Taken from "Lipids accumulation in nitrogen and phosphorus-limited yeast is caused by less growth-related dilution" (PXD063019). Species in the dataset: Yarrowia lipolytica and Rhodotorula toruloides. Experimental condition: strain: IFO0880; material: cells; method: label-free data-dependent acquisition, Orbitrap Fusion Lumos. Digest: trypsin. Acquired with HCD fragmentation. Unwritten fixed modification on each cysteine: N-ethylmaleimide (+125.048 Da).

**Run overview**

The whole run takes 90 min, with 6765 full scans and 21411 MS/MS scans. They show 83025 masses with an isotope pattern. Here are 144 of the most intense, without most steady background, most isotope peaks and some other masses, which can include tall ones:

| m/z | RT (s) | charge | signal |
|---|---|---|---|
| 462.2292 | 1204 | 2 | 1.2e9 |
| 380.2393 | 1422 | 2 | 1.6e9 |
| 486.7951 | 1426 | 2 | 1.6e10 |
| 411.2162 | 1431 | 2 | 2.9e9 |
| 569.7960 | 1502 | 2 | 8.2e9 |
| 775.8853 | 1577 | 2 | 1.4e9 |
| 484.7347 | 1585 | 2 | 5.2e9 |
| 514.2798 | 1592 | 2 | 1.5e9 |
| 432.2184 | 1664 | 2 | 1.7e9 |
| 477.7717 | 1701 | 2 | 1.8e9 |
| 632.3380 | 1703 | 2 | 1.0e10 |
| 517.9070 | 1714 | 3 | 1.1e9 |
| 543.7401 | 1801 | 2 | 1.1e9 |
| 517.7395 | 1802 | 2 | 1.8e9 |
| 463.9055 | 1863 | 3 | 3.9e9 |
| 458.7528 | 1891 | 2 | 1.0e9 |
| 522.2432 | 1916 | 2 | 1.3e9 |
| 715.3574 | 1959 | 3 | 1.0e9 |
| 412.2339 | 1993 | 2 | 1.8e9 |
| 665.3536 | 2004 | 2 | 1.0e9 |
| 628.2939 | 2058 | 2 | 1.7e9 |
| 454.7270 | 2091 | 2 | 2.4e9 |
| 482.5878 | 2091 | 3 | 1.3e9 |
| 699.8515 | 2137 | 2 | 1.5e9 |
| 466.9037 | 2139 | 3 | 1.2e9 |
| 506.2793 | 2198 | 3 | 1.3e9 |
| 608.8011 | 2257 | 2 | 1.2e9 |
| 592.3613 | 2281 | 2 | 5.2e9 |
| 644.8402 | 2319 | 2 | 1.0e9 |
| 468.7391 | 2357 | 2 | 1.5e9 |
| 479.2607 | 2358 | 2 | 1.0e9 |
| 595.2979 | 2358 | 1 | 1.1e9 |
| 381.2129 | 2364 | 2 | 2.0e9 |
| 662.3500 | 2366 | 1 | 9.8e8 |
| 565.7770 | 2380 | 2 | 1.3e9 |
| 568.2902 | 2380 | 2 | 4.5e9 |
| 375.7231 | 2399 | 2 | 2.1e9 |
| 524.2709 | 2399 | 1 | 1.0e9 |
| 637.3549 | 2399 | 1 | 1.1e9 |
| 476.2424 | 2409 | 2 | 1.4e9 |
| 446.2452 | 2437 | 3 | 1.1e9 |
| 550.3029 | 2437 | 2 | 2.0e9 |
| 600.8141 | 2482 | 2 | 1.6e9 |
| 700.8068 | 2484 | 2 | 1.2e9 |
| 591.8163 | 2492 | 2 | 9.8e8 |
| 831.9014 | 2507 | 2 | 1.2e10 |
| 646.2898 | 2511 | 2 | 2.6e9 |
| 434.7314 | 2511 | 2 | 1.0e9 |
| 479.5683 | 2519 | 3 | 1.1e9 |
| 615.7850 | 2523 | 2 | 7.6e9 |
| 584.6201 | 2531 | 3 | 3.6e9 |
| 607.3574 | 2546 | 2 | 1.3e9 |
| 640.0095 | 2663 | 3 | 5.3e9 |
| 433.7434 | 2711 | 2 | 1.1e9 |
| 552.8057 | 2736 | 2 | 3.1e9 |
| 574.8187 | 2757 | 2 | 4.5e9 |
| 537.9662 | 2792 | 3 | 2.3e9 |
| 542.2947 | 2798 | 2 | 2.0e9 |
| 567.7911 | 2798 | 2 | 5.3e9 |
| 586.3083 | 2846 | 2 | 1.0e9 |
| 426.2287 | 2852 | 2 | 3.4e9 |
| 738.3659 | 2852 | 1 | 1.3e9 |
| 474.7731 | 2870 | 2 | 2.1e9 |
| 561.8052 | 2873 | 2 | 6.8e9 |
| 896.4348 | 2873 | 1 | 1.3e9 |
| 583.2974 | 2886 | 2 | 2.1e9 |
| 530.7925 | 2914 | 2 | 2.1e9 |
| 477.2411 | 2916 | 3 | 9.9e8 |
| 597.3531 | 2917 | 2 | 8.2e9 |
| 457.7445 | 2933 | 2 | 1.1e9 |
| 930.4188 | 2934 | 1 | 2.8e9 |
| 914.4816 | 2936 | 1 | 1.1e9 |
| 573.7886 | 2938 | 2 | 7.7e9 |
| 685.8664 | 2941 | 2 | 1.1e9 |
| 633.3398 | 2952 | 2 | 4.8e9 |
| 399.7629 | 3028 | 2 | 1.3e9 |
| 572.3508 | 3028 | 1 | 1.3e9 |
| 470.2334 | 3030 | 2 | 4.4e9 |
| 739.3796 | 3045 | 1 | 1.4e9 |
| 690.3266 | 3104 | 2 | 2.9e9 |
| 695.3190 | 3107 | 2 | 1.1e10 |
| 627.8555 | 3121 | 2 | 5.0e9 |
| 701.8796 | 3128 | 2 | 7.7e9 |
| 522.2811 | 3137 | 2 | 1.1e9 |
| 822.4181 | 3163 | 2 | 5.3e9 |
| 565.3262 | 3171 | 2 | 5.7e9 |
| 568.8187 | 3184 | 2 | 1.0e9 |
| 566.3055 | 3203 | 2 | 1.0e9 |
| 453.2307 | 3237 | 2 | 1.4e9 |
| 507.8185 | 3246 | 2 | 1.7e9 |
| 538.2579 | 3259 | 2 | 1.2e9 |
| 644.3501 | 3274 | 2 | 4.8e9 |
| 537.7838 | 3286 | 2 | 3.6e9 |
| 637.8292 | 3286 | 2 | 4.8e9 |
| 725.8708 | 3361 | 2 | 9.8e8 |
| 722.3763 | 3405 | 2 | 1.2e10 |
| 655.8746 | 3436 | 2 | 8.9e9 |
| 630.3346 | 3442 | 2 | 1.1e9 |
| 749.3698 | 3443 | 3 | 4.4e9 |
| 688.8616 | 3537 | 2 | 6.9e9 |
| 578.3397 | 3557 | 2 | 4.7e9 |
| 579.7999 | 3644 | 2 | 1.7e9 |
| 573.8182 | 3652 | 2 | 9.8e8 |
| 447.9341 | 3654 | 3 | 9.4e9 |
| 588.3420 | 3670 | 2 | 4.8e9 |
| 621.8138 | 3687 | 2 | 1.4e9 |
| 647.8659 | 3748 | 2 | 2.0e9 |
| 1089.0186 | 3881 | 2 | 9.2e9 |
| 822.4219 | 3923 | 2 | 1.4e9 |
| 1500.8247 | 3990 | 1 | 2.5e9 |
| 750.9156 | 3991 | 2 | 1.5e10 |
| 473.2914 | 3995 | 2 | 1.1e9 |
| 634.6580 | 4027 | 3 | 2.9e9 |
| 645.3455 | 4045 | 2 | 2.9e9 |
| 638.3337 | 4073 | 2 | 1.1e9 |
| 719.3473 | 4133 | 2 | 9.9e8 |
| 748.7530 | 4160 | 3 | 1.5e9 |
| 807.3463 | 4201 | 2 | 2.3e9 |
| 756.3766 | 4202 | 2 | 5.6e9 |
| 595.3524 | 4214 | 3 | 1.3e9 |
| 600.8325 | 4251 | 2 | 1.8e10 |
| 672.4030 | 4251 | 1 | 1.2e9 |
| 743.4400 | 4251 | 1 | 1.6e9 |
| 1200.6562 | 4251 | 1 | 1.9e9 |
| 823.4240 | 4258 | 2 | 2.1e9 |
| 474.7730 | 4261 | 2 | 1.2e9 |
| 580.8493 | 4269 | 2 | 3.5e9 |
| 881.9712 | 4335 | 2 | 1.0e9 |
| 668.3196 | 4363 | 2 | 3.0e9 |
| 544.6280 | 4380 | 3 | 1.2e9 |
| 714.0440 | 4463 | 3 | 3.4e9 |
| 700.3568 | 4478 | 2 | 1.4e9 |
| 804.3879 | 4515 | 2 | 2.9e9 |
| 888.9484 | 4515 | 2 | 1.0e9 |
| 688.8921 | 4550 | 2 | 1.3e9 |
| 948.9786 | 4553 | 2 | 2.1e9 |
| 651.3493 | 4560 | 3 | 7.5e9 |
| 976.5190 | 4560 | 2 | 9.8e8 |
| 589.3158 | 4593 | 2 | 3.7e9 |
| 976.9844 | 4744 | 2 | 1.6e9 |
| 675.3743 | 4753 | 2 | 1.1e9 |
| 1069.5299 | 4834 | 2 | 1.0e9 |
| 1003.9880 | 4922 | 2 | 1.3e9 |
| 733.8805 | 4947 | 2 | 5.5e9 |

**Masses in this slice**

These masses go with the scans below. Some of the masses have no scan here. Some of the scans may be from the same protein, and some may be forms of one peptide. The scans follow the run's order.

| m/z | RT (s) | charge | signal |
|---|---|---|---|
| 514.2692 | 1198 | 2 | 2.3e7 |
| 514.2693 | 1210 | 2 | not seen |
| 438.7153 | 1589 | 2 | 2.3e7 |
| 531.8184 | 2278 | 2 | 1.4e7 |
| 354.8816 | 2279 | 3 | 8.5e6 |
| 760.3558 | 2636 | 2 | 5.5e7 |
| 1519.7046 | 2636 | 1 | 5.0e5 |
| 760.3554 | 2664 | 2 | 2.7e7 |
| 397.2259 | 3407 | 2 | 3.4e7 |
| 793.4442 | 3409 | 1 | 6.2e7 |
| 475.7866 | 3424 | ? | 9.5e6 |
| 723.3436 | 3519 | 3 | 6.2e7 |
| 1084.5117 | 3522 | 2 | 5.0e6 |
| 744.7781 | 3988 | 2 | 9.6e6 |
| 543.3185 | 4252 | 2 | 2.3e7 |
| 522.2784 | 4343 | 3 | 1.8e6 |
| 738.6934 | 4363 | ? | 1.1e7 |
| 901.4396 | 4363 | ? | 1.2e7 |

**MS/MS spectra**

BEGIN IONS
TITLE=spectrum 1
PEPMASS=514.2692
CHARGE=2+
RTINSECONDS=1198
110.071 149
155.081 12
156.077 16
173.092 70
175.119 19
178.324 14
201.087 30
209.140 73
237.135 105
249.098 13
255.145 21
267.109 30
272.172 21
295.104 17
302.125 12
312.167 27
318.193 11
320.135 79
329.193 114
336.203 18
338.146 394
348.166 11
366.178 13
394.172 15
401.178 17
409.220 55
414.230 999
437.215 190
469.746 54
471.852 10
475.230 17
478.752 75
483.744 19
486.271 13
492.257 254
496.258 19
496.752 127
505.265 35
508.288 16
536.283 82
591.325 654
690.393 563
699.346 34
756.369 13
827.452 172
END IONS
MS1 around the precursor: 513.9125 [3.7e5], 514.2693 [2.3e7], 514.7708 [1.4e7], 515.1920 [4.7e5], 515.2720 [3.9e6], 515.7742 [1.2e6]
Shortlist:
  AEHVVYGPR: 99%
Source protein: BY PROTMAP: gi|472580749|gb|EMS18527.1| AMP-activated protein kinase beta subunit [Rhodosporidium toruloides NP11] gi|647402975|emb|CDR49163.1| RHTO0S23e02014g1_1 [Rhodosporidium toruloides] (FGENESH: predicted gene_1.14, A0A0K3C5N9)
Annotated peaks: 175.119 (y1); 272.172 (y2); 329.193 (y3); 492.257 (y4); 591.325 (y5); 690.393 (y6); 827.452 (y7); 414.230 (y7^2); 478.752 (y8^2); 201.087 (b2); 338.146 (b3); 437.215 (b4); 536.283 (b5); 699.346 (b6); 756.369 (b7); 255.145 (y2-NH3); 312.167 (y3-NH3); 475.230 (y4-NH3); 469.746 (y8-H2O^2); 320.135 (b3-H2O); 173.092 (a2); 409.220 (a4); 508.288 (a5); 505.265 (p-H2O^2); 155.081 (GP internal); 209.140 (HV-CO internal); 237.135 (HV internal); 249.098 (EH-H2O internal); 267.109 (EH internal); 336.203 (HVV internal); 348.166 (EHV-H2O internal); 366.178 (EHV internal); 110.071 (imm H)

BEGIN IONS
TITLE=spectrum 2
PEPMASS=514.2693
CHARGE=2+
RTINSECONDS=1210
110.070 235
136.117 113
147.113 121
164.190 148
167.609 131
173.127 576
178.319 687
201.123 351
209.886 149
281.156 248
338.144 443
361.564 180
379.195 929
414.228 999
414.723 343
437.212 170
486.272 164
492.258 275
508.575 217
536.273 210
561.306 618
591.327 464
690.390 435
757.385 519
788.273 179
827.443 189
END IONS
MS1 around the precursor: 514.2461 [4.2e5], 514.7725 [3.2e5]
Same precursor as scan 1 and at about the same time. The peaks in common include that scan's b3, b4, b5, y4, y5, y6, y7 and y7^2.
Shortlist:
  AEHVVYGPR: 99%
Source protein: BY PROTMAP: gi|472580749|gb|EMS18527.1| AMP-activated protein kinase beta subunit [Rhodosporidium toruloides NP11] gi|647402975|emb|CDR49163.1| RHTO0S23e02014g1_1 [Rhodosporidium toruloides] (FGENESH: predicted gene_1.14, A0A0K3C5N9)
Annotated peaks: 492.258 (y4); 591.327 (y5); 690.390 (y6); 827.443 (y7); 414.228 (y7^2); 338.144 (b3); 437.212 (b4); 536.273 (b5); 110.070 (imm H)

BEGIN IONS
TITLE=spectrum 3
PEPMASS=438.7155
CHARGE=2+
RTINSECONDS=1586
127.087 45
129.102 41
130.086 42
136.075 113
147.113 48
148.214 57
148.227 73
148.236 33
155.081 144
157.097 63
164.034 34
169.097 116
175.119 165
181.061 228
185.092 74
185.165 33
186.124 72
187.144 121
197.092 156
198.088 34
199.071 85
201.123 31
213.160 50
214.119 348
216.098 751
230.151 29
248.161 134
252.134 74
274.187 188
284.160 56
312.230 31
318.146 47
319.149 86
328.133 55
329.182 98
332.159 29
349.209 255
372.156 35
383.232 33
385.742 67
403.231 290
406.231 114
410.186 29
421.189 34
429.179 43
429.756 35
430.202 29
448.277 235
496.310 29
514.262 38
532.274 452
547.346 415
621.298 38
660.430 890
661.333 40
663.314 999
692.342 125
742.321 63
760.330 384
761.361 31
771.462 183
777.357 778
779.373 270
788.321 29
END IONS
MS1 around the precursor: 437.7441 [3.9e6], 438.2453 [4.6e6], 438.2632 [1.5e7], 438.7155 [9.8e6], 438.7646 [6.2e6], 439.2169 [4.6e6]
Shortlist:
  VNMEEVR: 98%
Source protein: Uncharacterized protein (FGENESH: predicted gene_8.44, A0A0K3CHF0)
Annotated peaks: 175.119 (y1); 274.187 (y2); 403.231 (y3); 532.274 (y4); 663.314 (y5); 332.159 (y5^2); 777.357 (y6); 214.119 (b2); 514.262 (y4-H2O); 760.330 (y6-NH3); 197.092 (b2-NH3); 328.133 (b3-NH3); 186.124 (a2); 430.202 (p-NH3^2)
Probably co-isolated: SQIVVTTK (2+), giving 147.113 (y1); 216.098 (b2); 248.161 (y2); 329.182 (b3); 349.209 (y3); 448.277 (y4); 547.346 (y5); 660.430 (y6)

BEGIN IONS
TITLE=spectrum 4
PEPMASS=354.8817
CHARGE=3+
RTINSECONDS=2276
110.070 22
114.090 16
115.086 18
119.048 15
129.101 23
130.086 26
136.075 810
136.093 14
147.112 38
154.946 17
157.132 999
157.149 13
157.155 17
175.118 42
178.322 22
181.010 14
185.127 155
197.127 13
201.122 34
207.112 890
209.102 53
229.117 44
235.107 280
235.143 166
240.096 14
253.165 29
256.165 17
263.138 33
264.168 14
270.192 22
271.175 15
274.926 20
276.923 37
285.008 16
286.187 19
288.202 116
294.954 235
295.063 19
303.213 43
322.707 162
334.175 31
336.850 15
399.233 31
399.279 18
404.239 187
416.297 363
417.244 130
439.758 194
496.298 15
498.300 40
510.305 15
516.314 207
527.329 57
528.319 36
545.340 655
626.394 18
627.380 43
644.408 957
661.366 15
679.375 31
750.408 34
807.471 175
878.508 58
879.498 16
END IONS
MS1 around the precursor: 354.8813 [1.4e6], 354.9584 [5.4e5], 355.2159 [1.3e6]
Shortlist:
  AIAYVELRK: 99%
Source protein: Inositol hexakisphosphate and diphosphoinositol-pentakisphosphate kinase (AAT19DRAFT_10341, A0A2T0A0H9)
Annotated peaks: 147.112 (y1); 303.213 (y2); 416.297 (y3); 545.340 (y4); 644.408 (y5); 322.707 (y5^2); 807.471 (y6); 404.239 (y6^2); 878.508 (y7); 439.758 (y7^2); 496.298 (y8^2); 185.127 (b2); 256.165 (b3); 129.101 (y1-H2O); 130.086 (y1-NH3); 286.187 (y2-NH3); 527.329 (y4-H2O); 264.168 (y4-H2O^2); 626.394 (y5-H2O); 627.380 (y5-NH3); 157.132 (a2); 201.122 (VE-CO internal); 207.112 (AY-CO internal); 229.117 (VE internal); 235.107 (AY internal); 235.143 (YV-CO internal); 263.138 (YV internal); 270.192 (LR internal); 334.175 (AYV internal); 399.233 (ELR internal); 498.300 (VELR internal); 136.075 (imm Y)

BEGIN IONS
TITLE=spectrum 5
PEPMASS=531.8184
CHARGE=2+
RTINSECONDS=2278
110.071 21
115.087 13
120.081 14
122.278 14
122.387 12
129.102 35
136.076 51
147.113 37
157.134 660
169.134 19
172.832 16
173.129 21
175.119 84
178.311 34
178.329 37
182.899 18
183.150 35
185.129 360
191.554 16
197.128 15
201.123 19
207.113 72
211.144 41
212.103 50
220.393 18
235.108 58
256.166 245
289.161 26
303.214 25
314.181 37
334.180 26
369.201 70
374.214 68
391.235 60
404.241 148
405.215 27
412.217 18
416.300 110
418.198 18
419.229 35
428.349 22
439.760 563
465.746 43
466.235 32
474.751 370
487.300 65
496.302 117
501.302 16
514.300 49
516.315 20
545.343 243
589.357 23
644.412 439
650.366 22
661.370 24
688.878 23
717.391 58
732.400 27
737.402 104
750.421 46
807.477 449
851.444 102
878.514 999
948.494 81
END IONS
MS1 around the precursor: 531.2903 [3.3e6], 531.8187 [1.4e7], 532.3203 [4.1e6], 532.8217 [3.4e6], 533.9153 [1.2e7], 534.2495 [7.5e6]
Same neutral mass as scan 4, at another charge and at about the same time. The peaks in common include that scan's y3, y4, y5, y6, y6^2, y7, y7^2 and y8^2.
Shortlist:
  AIAYVELRK: 99%
Source protein: Inositol hexakisphosphate and diphosphoinositol-pentakisphosphate kinase (AAT19DRAFT_10341, A0A2T0A0H9)
Annotated peaks: 147.113 (y1); 303.214 (y2); 416.300 (y3); 545.343 (y4); 644.412 (y5); 807.477 (y6); 404.241 (y6^2); 878.514 (y7); 439.760 (y7^2); 496.302 (y8^2); 185.129 (b2); 256.166 (b3); 419.229 (b4); 129.102 (y1-H2O); 487.300 (y8-H2O^2); 157.134 (a2); 391.235 (a4); 207.113 (AY-CO internal); 235.108 (AY internal); 136.076 (imm Y)

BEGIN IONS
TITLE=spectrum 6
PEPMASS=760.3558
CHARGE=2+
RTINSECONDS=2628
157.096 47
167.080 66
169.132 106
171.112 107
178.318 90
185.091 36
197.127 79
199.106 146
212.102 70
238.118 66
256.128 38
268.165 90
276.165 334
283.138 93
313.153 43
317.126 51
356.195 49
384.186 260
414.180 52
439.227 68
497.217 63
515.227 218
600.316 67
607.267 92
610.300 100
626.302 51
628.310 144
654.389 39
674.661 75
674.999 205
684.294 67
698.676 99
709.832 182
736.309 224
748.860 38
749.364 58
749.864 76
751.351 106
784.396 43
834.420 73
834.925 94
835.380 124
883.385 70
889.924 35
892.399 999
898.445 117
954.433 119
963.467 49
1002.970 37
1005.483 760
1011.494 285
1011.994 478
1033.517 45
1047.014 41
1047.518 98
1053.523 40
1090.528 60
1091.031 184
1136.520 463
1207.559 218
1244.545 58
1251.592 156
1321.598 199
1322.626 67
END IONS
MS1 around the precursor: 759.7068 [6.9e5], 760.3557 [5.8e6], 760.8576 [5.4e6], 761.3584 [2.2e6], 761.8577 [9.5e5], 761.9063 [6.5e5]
Shortlist:
  TPNAMLGVESEDTR: 99%
Source protein: BY PROTMAP: gi|472583810|gb|EMS21434.1| zinc finger, C2H2-type protein [Rhodosporidium toruloides NP11] gi|647402227|emb|CDR48509.1| RHTO0S18e01618g1_1 [Rhodosporidium toruloides] (FGENESH: predicted gene_4.69, A0A0K3CCX6)
Annotated peaks: 276.165 (y2); 607.267 (y5); 736.309 (y6); 835.380 (y7); 892.399 (y8); 1005.483 (y9); 1136.520 (y10); 1207.559 (y11); 1321.598 (y12); 709.832 (y13^2); 199.106 (b2); 313.153 (b3); 384.186 (b4); 515.227 (b5); 628.310 (b6); 784.396 (b8); 1244.545 (b12); 497.217 (b5-H2O); 610.300 (b6-H2O); 171.112 (a2); 356.195 (a4); 600.316 (a6); 751.351 (p-H2O^2); 157.096 (GV internal); 212.102 (PN internal); 283.138 (PNA internal); 317.126 (NAM internal); 414.180 (PNAM internal)

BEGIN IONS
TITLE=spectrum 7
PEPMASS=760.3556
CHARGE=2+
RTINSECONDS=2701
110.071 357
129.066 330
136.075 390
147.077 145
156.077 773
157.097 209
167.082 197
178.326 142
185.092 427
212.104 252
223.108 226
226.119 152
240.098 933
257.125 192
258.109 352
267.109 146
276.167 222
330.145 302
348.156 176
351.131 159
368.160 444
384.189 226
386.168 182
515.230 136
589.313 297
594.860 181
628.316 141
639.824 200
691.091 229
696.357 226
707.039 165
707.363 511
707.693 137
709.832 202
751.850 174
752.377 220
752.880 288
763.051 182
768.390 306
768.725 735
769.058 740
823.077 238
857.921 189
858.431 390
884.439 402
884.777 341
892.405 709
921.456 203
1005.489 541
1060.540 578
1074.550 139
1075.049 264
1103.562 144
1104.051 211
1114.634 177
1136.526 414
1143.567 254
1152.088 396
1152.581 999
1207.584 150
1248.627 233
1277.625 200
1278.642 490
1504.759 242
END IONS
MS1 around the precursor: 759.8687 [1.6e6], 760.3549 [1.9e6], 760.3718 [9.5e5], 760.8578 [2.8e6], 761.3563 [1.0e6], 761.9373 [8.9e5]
The same precursor as scan 6. The peaks in common include scan 6's b5, b6, y2, y8, y9, y10, y11 and y13^2.
Shortlist:
  TPNAMLGVESEDTR: 90%
Source protein: BY PROTMAP: gi|472583810|gb|EMS21434.1| zinc finger, C2H2-type protein [Rhodosporidium toruloides NP11] gi|647402227|emb|CDR48509.1| RHTO0S18e01618g1_1 [Rhodosporidium toruloides] (FGENESH: predicted gene_4.69, A0A0K3CCX6)
Annotated peaks: 276.167 (y2); 892.405 (y8); 1005.489 (y9); 1136.526 (y10); 1207.584 (y11); 709.832 (y13^2); 384.189 (b4); 515.230 (b5); 628.316 (b6); 751.850 (p-NH3^2)

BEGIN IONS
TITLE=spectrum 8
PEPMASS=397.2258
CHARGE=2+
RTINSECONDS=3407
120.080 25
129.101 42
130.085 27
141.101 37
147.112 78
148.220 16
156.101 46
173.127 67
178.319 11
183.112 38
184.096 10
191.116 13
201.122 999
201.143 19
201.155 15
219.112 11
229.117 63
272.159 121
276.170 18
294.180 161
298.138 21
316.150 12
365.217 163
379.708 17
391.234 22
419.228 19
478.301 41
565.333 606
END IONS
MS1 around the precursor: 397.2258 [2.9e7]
Shortlist:
  DISIAFK: 98%
Source protein: Inositol hexakisphosphate and diphosphoinositol-pentakisphosphate kinase (AAT19DRAFT_10341, A0A2T0A0H9)
Annotated peaks: 147.112 (y1); 294.180 (y2); 365.217 (y3); 478.301 (y4); 565.333 (y5); 229.117 (b2); 316.150 (b3); 129.101 (y1-H2O); 130.085 (y1-NH3); 276.170 (y2-H2O); 298.138 (b3-H2O); 201.122 (a2); 191.116 (AF-CO internal); 219.112 (AF internal); 272.159 (SIA internal); 419.228 (SIAF internal); 120.080 (imm F)

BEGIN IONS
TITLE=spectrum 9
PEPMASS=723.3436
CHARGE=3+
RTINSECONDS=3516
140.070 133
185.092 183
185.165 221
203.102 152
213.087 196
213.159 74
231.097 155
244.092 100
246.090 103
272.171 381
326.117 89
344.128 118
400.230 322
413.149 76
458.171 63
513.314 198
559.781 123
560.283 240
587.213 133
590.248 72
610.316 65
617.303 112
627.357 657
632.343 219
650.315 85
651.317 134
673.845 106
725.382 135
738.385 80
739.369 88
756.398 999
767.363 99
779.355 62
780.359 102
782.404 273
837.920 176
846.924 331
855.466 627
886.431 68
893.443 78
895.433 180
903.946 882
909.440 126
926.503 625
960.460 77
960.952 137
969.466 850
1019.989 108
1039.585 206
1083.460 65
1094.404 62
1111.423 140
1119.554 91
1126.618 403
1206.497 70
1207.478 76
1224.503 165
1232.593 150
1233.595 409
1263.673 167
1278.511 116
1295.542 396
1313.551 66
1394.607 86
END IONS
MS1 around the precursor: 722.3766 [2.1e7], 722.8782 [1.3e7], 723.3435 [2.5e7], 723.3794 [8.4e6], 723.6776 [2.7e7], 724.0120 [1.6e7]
Shortlist:
  ETMNENWHSLAVENIQPR: 99%
Source protein: Inositol hexakisphosphate and diphosphoinositol-pentakisphosphate kinase (AAT19DRAFT_10341, A0A2T0A0H9)
Annotated peaks: 272.171 (y2); 400.230 (y3); 513.314 (y4); 627.357 (y5); 756.398 (y6); 855.466 (y7); 926.503 (y8); 1039.585 (y9); 1126.618 (y10); 1263.673 (y11); 632.343 (y11^2); 725.382 (y12^2); 782.404 (y13^2); 846.924 (y14^2); 903.946 (y15^2); 969.466 (y16^2); 1019.989 (y17^2); 231.097 (b2); 1313.551 (b11); 738.385 (y6-H2O); 739.369 (y6-NH3); 837.920 (y14-H2O^2); 895.433 (y15-NH3^2); 960.460 (y16-H2O^2); 960.952 (y16-NH3^2); 213.087 (b2-H2O); 344.128 (b3-H2O); 458.171 (b4-H2O); 587.213 (b5-H2O); 1111.423 (b9-H2O); 1224.503 (b10-H2O); 1295.542 (b11-H2O); 1394.607 (b12-H2O); 203.102 (a2); 244.092 (NE internal); 246.090 (MN internal)

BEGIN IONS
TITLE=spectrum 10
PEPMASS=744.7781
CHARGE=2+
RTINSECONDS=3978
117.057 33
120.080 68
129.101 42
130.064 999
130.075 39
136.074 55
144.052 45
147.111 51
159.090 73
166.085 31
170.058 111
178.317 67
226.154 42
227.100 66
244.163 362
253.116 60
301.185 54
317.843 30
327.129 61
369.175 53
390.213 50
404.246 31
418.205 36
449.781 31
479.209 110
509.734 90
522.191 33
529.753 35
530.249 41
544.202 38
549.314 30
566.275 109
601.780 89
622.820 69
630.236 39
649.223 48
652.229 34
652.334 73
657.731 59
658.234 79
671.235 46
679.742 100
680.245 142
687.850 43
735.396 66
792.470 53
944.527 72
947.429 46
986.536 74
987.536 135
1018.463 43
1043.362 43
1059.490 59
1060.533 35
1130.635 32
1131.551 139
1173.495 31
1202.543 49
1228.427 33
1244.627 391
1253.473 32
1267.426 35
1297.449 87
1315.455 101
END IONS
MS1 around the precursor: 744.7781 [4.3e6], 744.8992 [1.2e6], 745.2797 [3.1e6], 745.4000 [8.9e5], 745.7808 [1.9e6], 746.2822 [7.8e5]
Shortlist: none found

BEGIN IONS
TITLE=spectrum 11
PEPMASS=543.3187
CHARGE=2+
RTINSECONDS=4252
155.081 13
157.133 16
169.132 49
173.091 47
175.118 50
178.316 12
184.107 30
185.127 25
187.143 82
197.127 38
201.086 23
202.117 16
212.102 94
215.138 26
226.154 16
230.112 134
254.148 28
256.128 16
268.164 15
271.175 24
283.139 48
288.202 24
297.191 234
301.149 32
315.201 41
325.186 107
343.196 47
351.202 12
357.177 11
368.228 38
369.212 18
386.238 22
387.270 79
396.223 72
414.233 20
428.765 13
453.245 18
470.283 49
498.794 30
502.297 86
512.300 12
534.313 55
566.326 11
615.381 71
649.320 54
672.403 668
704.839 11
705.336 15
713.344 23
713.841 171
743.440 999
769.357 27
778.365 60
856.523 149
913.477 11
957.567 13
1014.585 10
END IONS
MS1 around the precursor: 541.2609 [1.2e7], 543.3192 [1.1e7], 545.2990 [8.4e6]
Shortlist:
  QTIPVVSVSR: 50%
Source protein: JmjC domain-containing histone demethylation protein 1 (RHTO0S_06e00386g, A0A061AUH2), if the peptide is right
Annotated peaks: 175.118 (y1); 743.440 (y7); 856.523 (y8); 428.765 (y8^2); 957.567 (y9); 230.112 (b2); 343.196 (b3); 470.283 (y9-H2O^2); 212.102 (b2-H2O); 325.186 (b3-H2O); 202.117 (a2); 315.201 (a3); 534.313 (p-H2O^2); 169.132 (PV-CO internal); 187.143 (TI-CO internal); 197.127 (PV internal); 215.138 (TI internal)

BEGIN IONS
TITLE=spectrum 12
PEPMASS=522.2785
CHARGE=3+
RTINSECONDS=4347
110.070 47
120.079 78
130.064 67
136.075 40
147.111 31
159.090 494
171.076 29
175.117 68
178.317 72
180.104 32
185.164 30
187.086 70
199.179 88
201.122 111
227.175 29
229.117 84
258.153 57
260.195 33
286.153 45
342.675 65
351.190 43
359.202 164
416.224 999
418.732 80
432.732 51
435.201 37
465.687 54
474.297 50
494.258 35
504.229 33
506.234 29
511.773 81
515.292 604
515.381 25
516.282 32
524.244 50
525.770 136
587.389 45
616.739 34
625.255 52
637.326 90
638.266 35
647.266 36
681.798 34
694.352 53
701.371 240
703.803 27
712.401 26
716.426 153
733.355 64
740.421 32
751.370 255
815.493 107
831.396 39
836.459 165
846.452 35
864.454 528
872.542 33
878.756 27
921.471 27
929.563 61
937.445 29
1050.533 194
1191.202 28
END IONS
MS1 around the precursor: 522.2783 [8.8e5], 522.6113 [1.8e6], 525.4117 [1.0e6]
Shortlist:
  ADHSLLGGLWVGPSR: 99%
Source protein: RHTO0S06e07140g1_1 (RHTO0S_06e07140g, A0A061AWB0)
Annotated peaks: 175.117 (y1); 359.202 (y3); 180.104 (y3^2); 416.224 (y4); 515.292 (y5); 258.153 (y5^2); 701.371 (y6); 351.190 (y6^2); 524.244 (b5); 637.326 (b6); 694.352 (b7); 751.370 (b8); 864.454 (b9); 432.732 (b9^2); 1050.533 (b10); 525.770 (b10^2); 342.675 (y6-NH3^2); 506.234 (b5-H2O); 733.355 (b8-H2O); 846.452 (b9-H2O); 836.459 (a9); 199.179 (LL-CO internal); 201.122 (SL internal); 227.175 (LL internal); 286.153 (WV internal); 110.070 (imm H); 159.090 (imm W)

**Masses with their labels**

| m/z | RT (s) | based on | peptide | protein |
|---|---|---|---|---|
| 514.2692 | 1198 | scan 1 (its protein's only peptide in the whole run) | AEHVVYGPR | BY PROTMAP: gi|472580749|gb|EMS18527.1| AMP-activated protein kinase beta subunit [Rhodosporidium toruloides NP11] gi|647402975|emb|CDR49163.1| RHTO0S23e02014g1_1 [Rhodosporidium toruloides] (A0A0K3C5N9) (rests on one peptide) |
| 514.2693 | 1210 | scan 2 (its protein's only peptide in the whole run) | AEHVVYGPR | BY PROTMAP: gi|472580749|gb|EMS18527.1| AMP-activated protein kinase beta subunit [Rhodosporidium toruloides NP11] gi|647402975|emb|CDR49163.1| RHTO0S23e02014g1_1 [Rhodosporidium toruloides] (A0A0K3C5N9) (rests on one peptide) |
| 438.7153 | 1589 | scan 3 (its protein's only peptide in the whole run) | VNMEEVR | Uncharacterized protein (A0A0K3CHF0) (rests on one peptide) |
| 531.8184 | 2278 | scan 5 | AIAYVELRK | Inositol hexakisphosphate and diphosphoinositol-pentakisphosphate kinase (A0A2T0A0H9) |
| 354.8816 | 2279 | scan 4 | AIAYVELRK | Inositol hexakisphosphate and diphosphoinositol-pentakisphosphate kinase (A0A2T0A0H9) |
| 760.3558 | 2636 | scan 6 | TPNAMLGVESEDTR | BY PROTMAP: gi|472583810|gb|EMS21434.1| zinc finger, C2H2-type protein [Rhodosporidium toruloides NP11] gi|647402227|emb|CDR48509.1| RHTO0S18e01618g1_1 [Rhodosporidium toruloides] (A0A0K3CCX6) |
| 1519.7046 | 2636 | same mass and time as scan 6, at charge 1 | TPNAMLGVESEDTR | BY PROTMAP: gi|472583810|gb|EMS21434.1| zinc finger, C2H2-type protein [Rhodosporidium toruloides NP11] gi|647402227|emb|CDR48509.1| RHTO0S18e01618g1_1 [Rhodosporidium toruloides] (A0A0K3CCX6) |
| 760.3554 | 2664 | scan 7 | TPNAMLGVESEDTR | BY PROTMAP: gi|472583810|gb|EMS21434.1| zinc finger, C2H2-type protein [Rhodosporidium toruloides NP11] gi|647402227|emb|CDR48509.1| RHTO0S18e01618g1_1 [Rhodosporidium toruloides] (A0A0K3CCX6) |
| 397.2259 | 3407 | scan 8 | DISIAFK | Inositol hexakisphosphate and diphosphoinositol-pentakisphosphate kinase (A0A2T0A0H9) |
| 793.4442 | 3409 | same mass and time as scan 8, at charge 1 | DISIAFK | Inositol hexakisphosphate and diphosphoinositol-pentakisphosphate kinase (A0A2T0A0H9) |
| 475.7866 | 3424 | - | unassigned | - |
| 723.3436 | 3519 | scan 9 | ETMNENWHSLAVENIQPR | Inositol hexakisphosphate and diphosphoinositol-pentakisphosphate kinase (A0A2T0A0H9) |
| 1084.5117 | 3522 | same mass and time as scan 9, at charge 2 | ETMNENWHSLAVENIQPR | Inositol hexakisphosphate and diphosphoinositol-pentakisphosphate kinase (A0A2T0A0H9) |
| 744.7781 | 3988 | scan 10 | unassigned | - |
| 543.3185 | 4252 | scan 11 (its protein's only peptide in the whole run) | QTIPVVSVSR (only a guess) | JmjC domain-containing histone demethylation protein 1 (A0A061AUH2), if the peptide is right (rests on one peptide) |
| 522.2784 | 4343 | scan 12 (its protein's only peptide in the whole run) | ADHSLLGGLWVGPSR | RHTO0S06e07140g1_1 (A0A061AWB0) (rests on one peptide) |
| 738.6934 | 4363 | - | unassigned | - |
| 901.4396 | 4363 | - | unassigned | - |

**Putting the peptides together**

- Scans 4, 5, 8 and 9: 3 peptides of Inositol hexakisphosphate and diphosphoinositol-pentakisphosphate kinase (AAT19DRAFT_10341, A0A2T0A0H9). These scans cover residues 84-92, 294-300 and 633-650 of its 952 residues.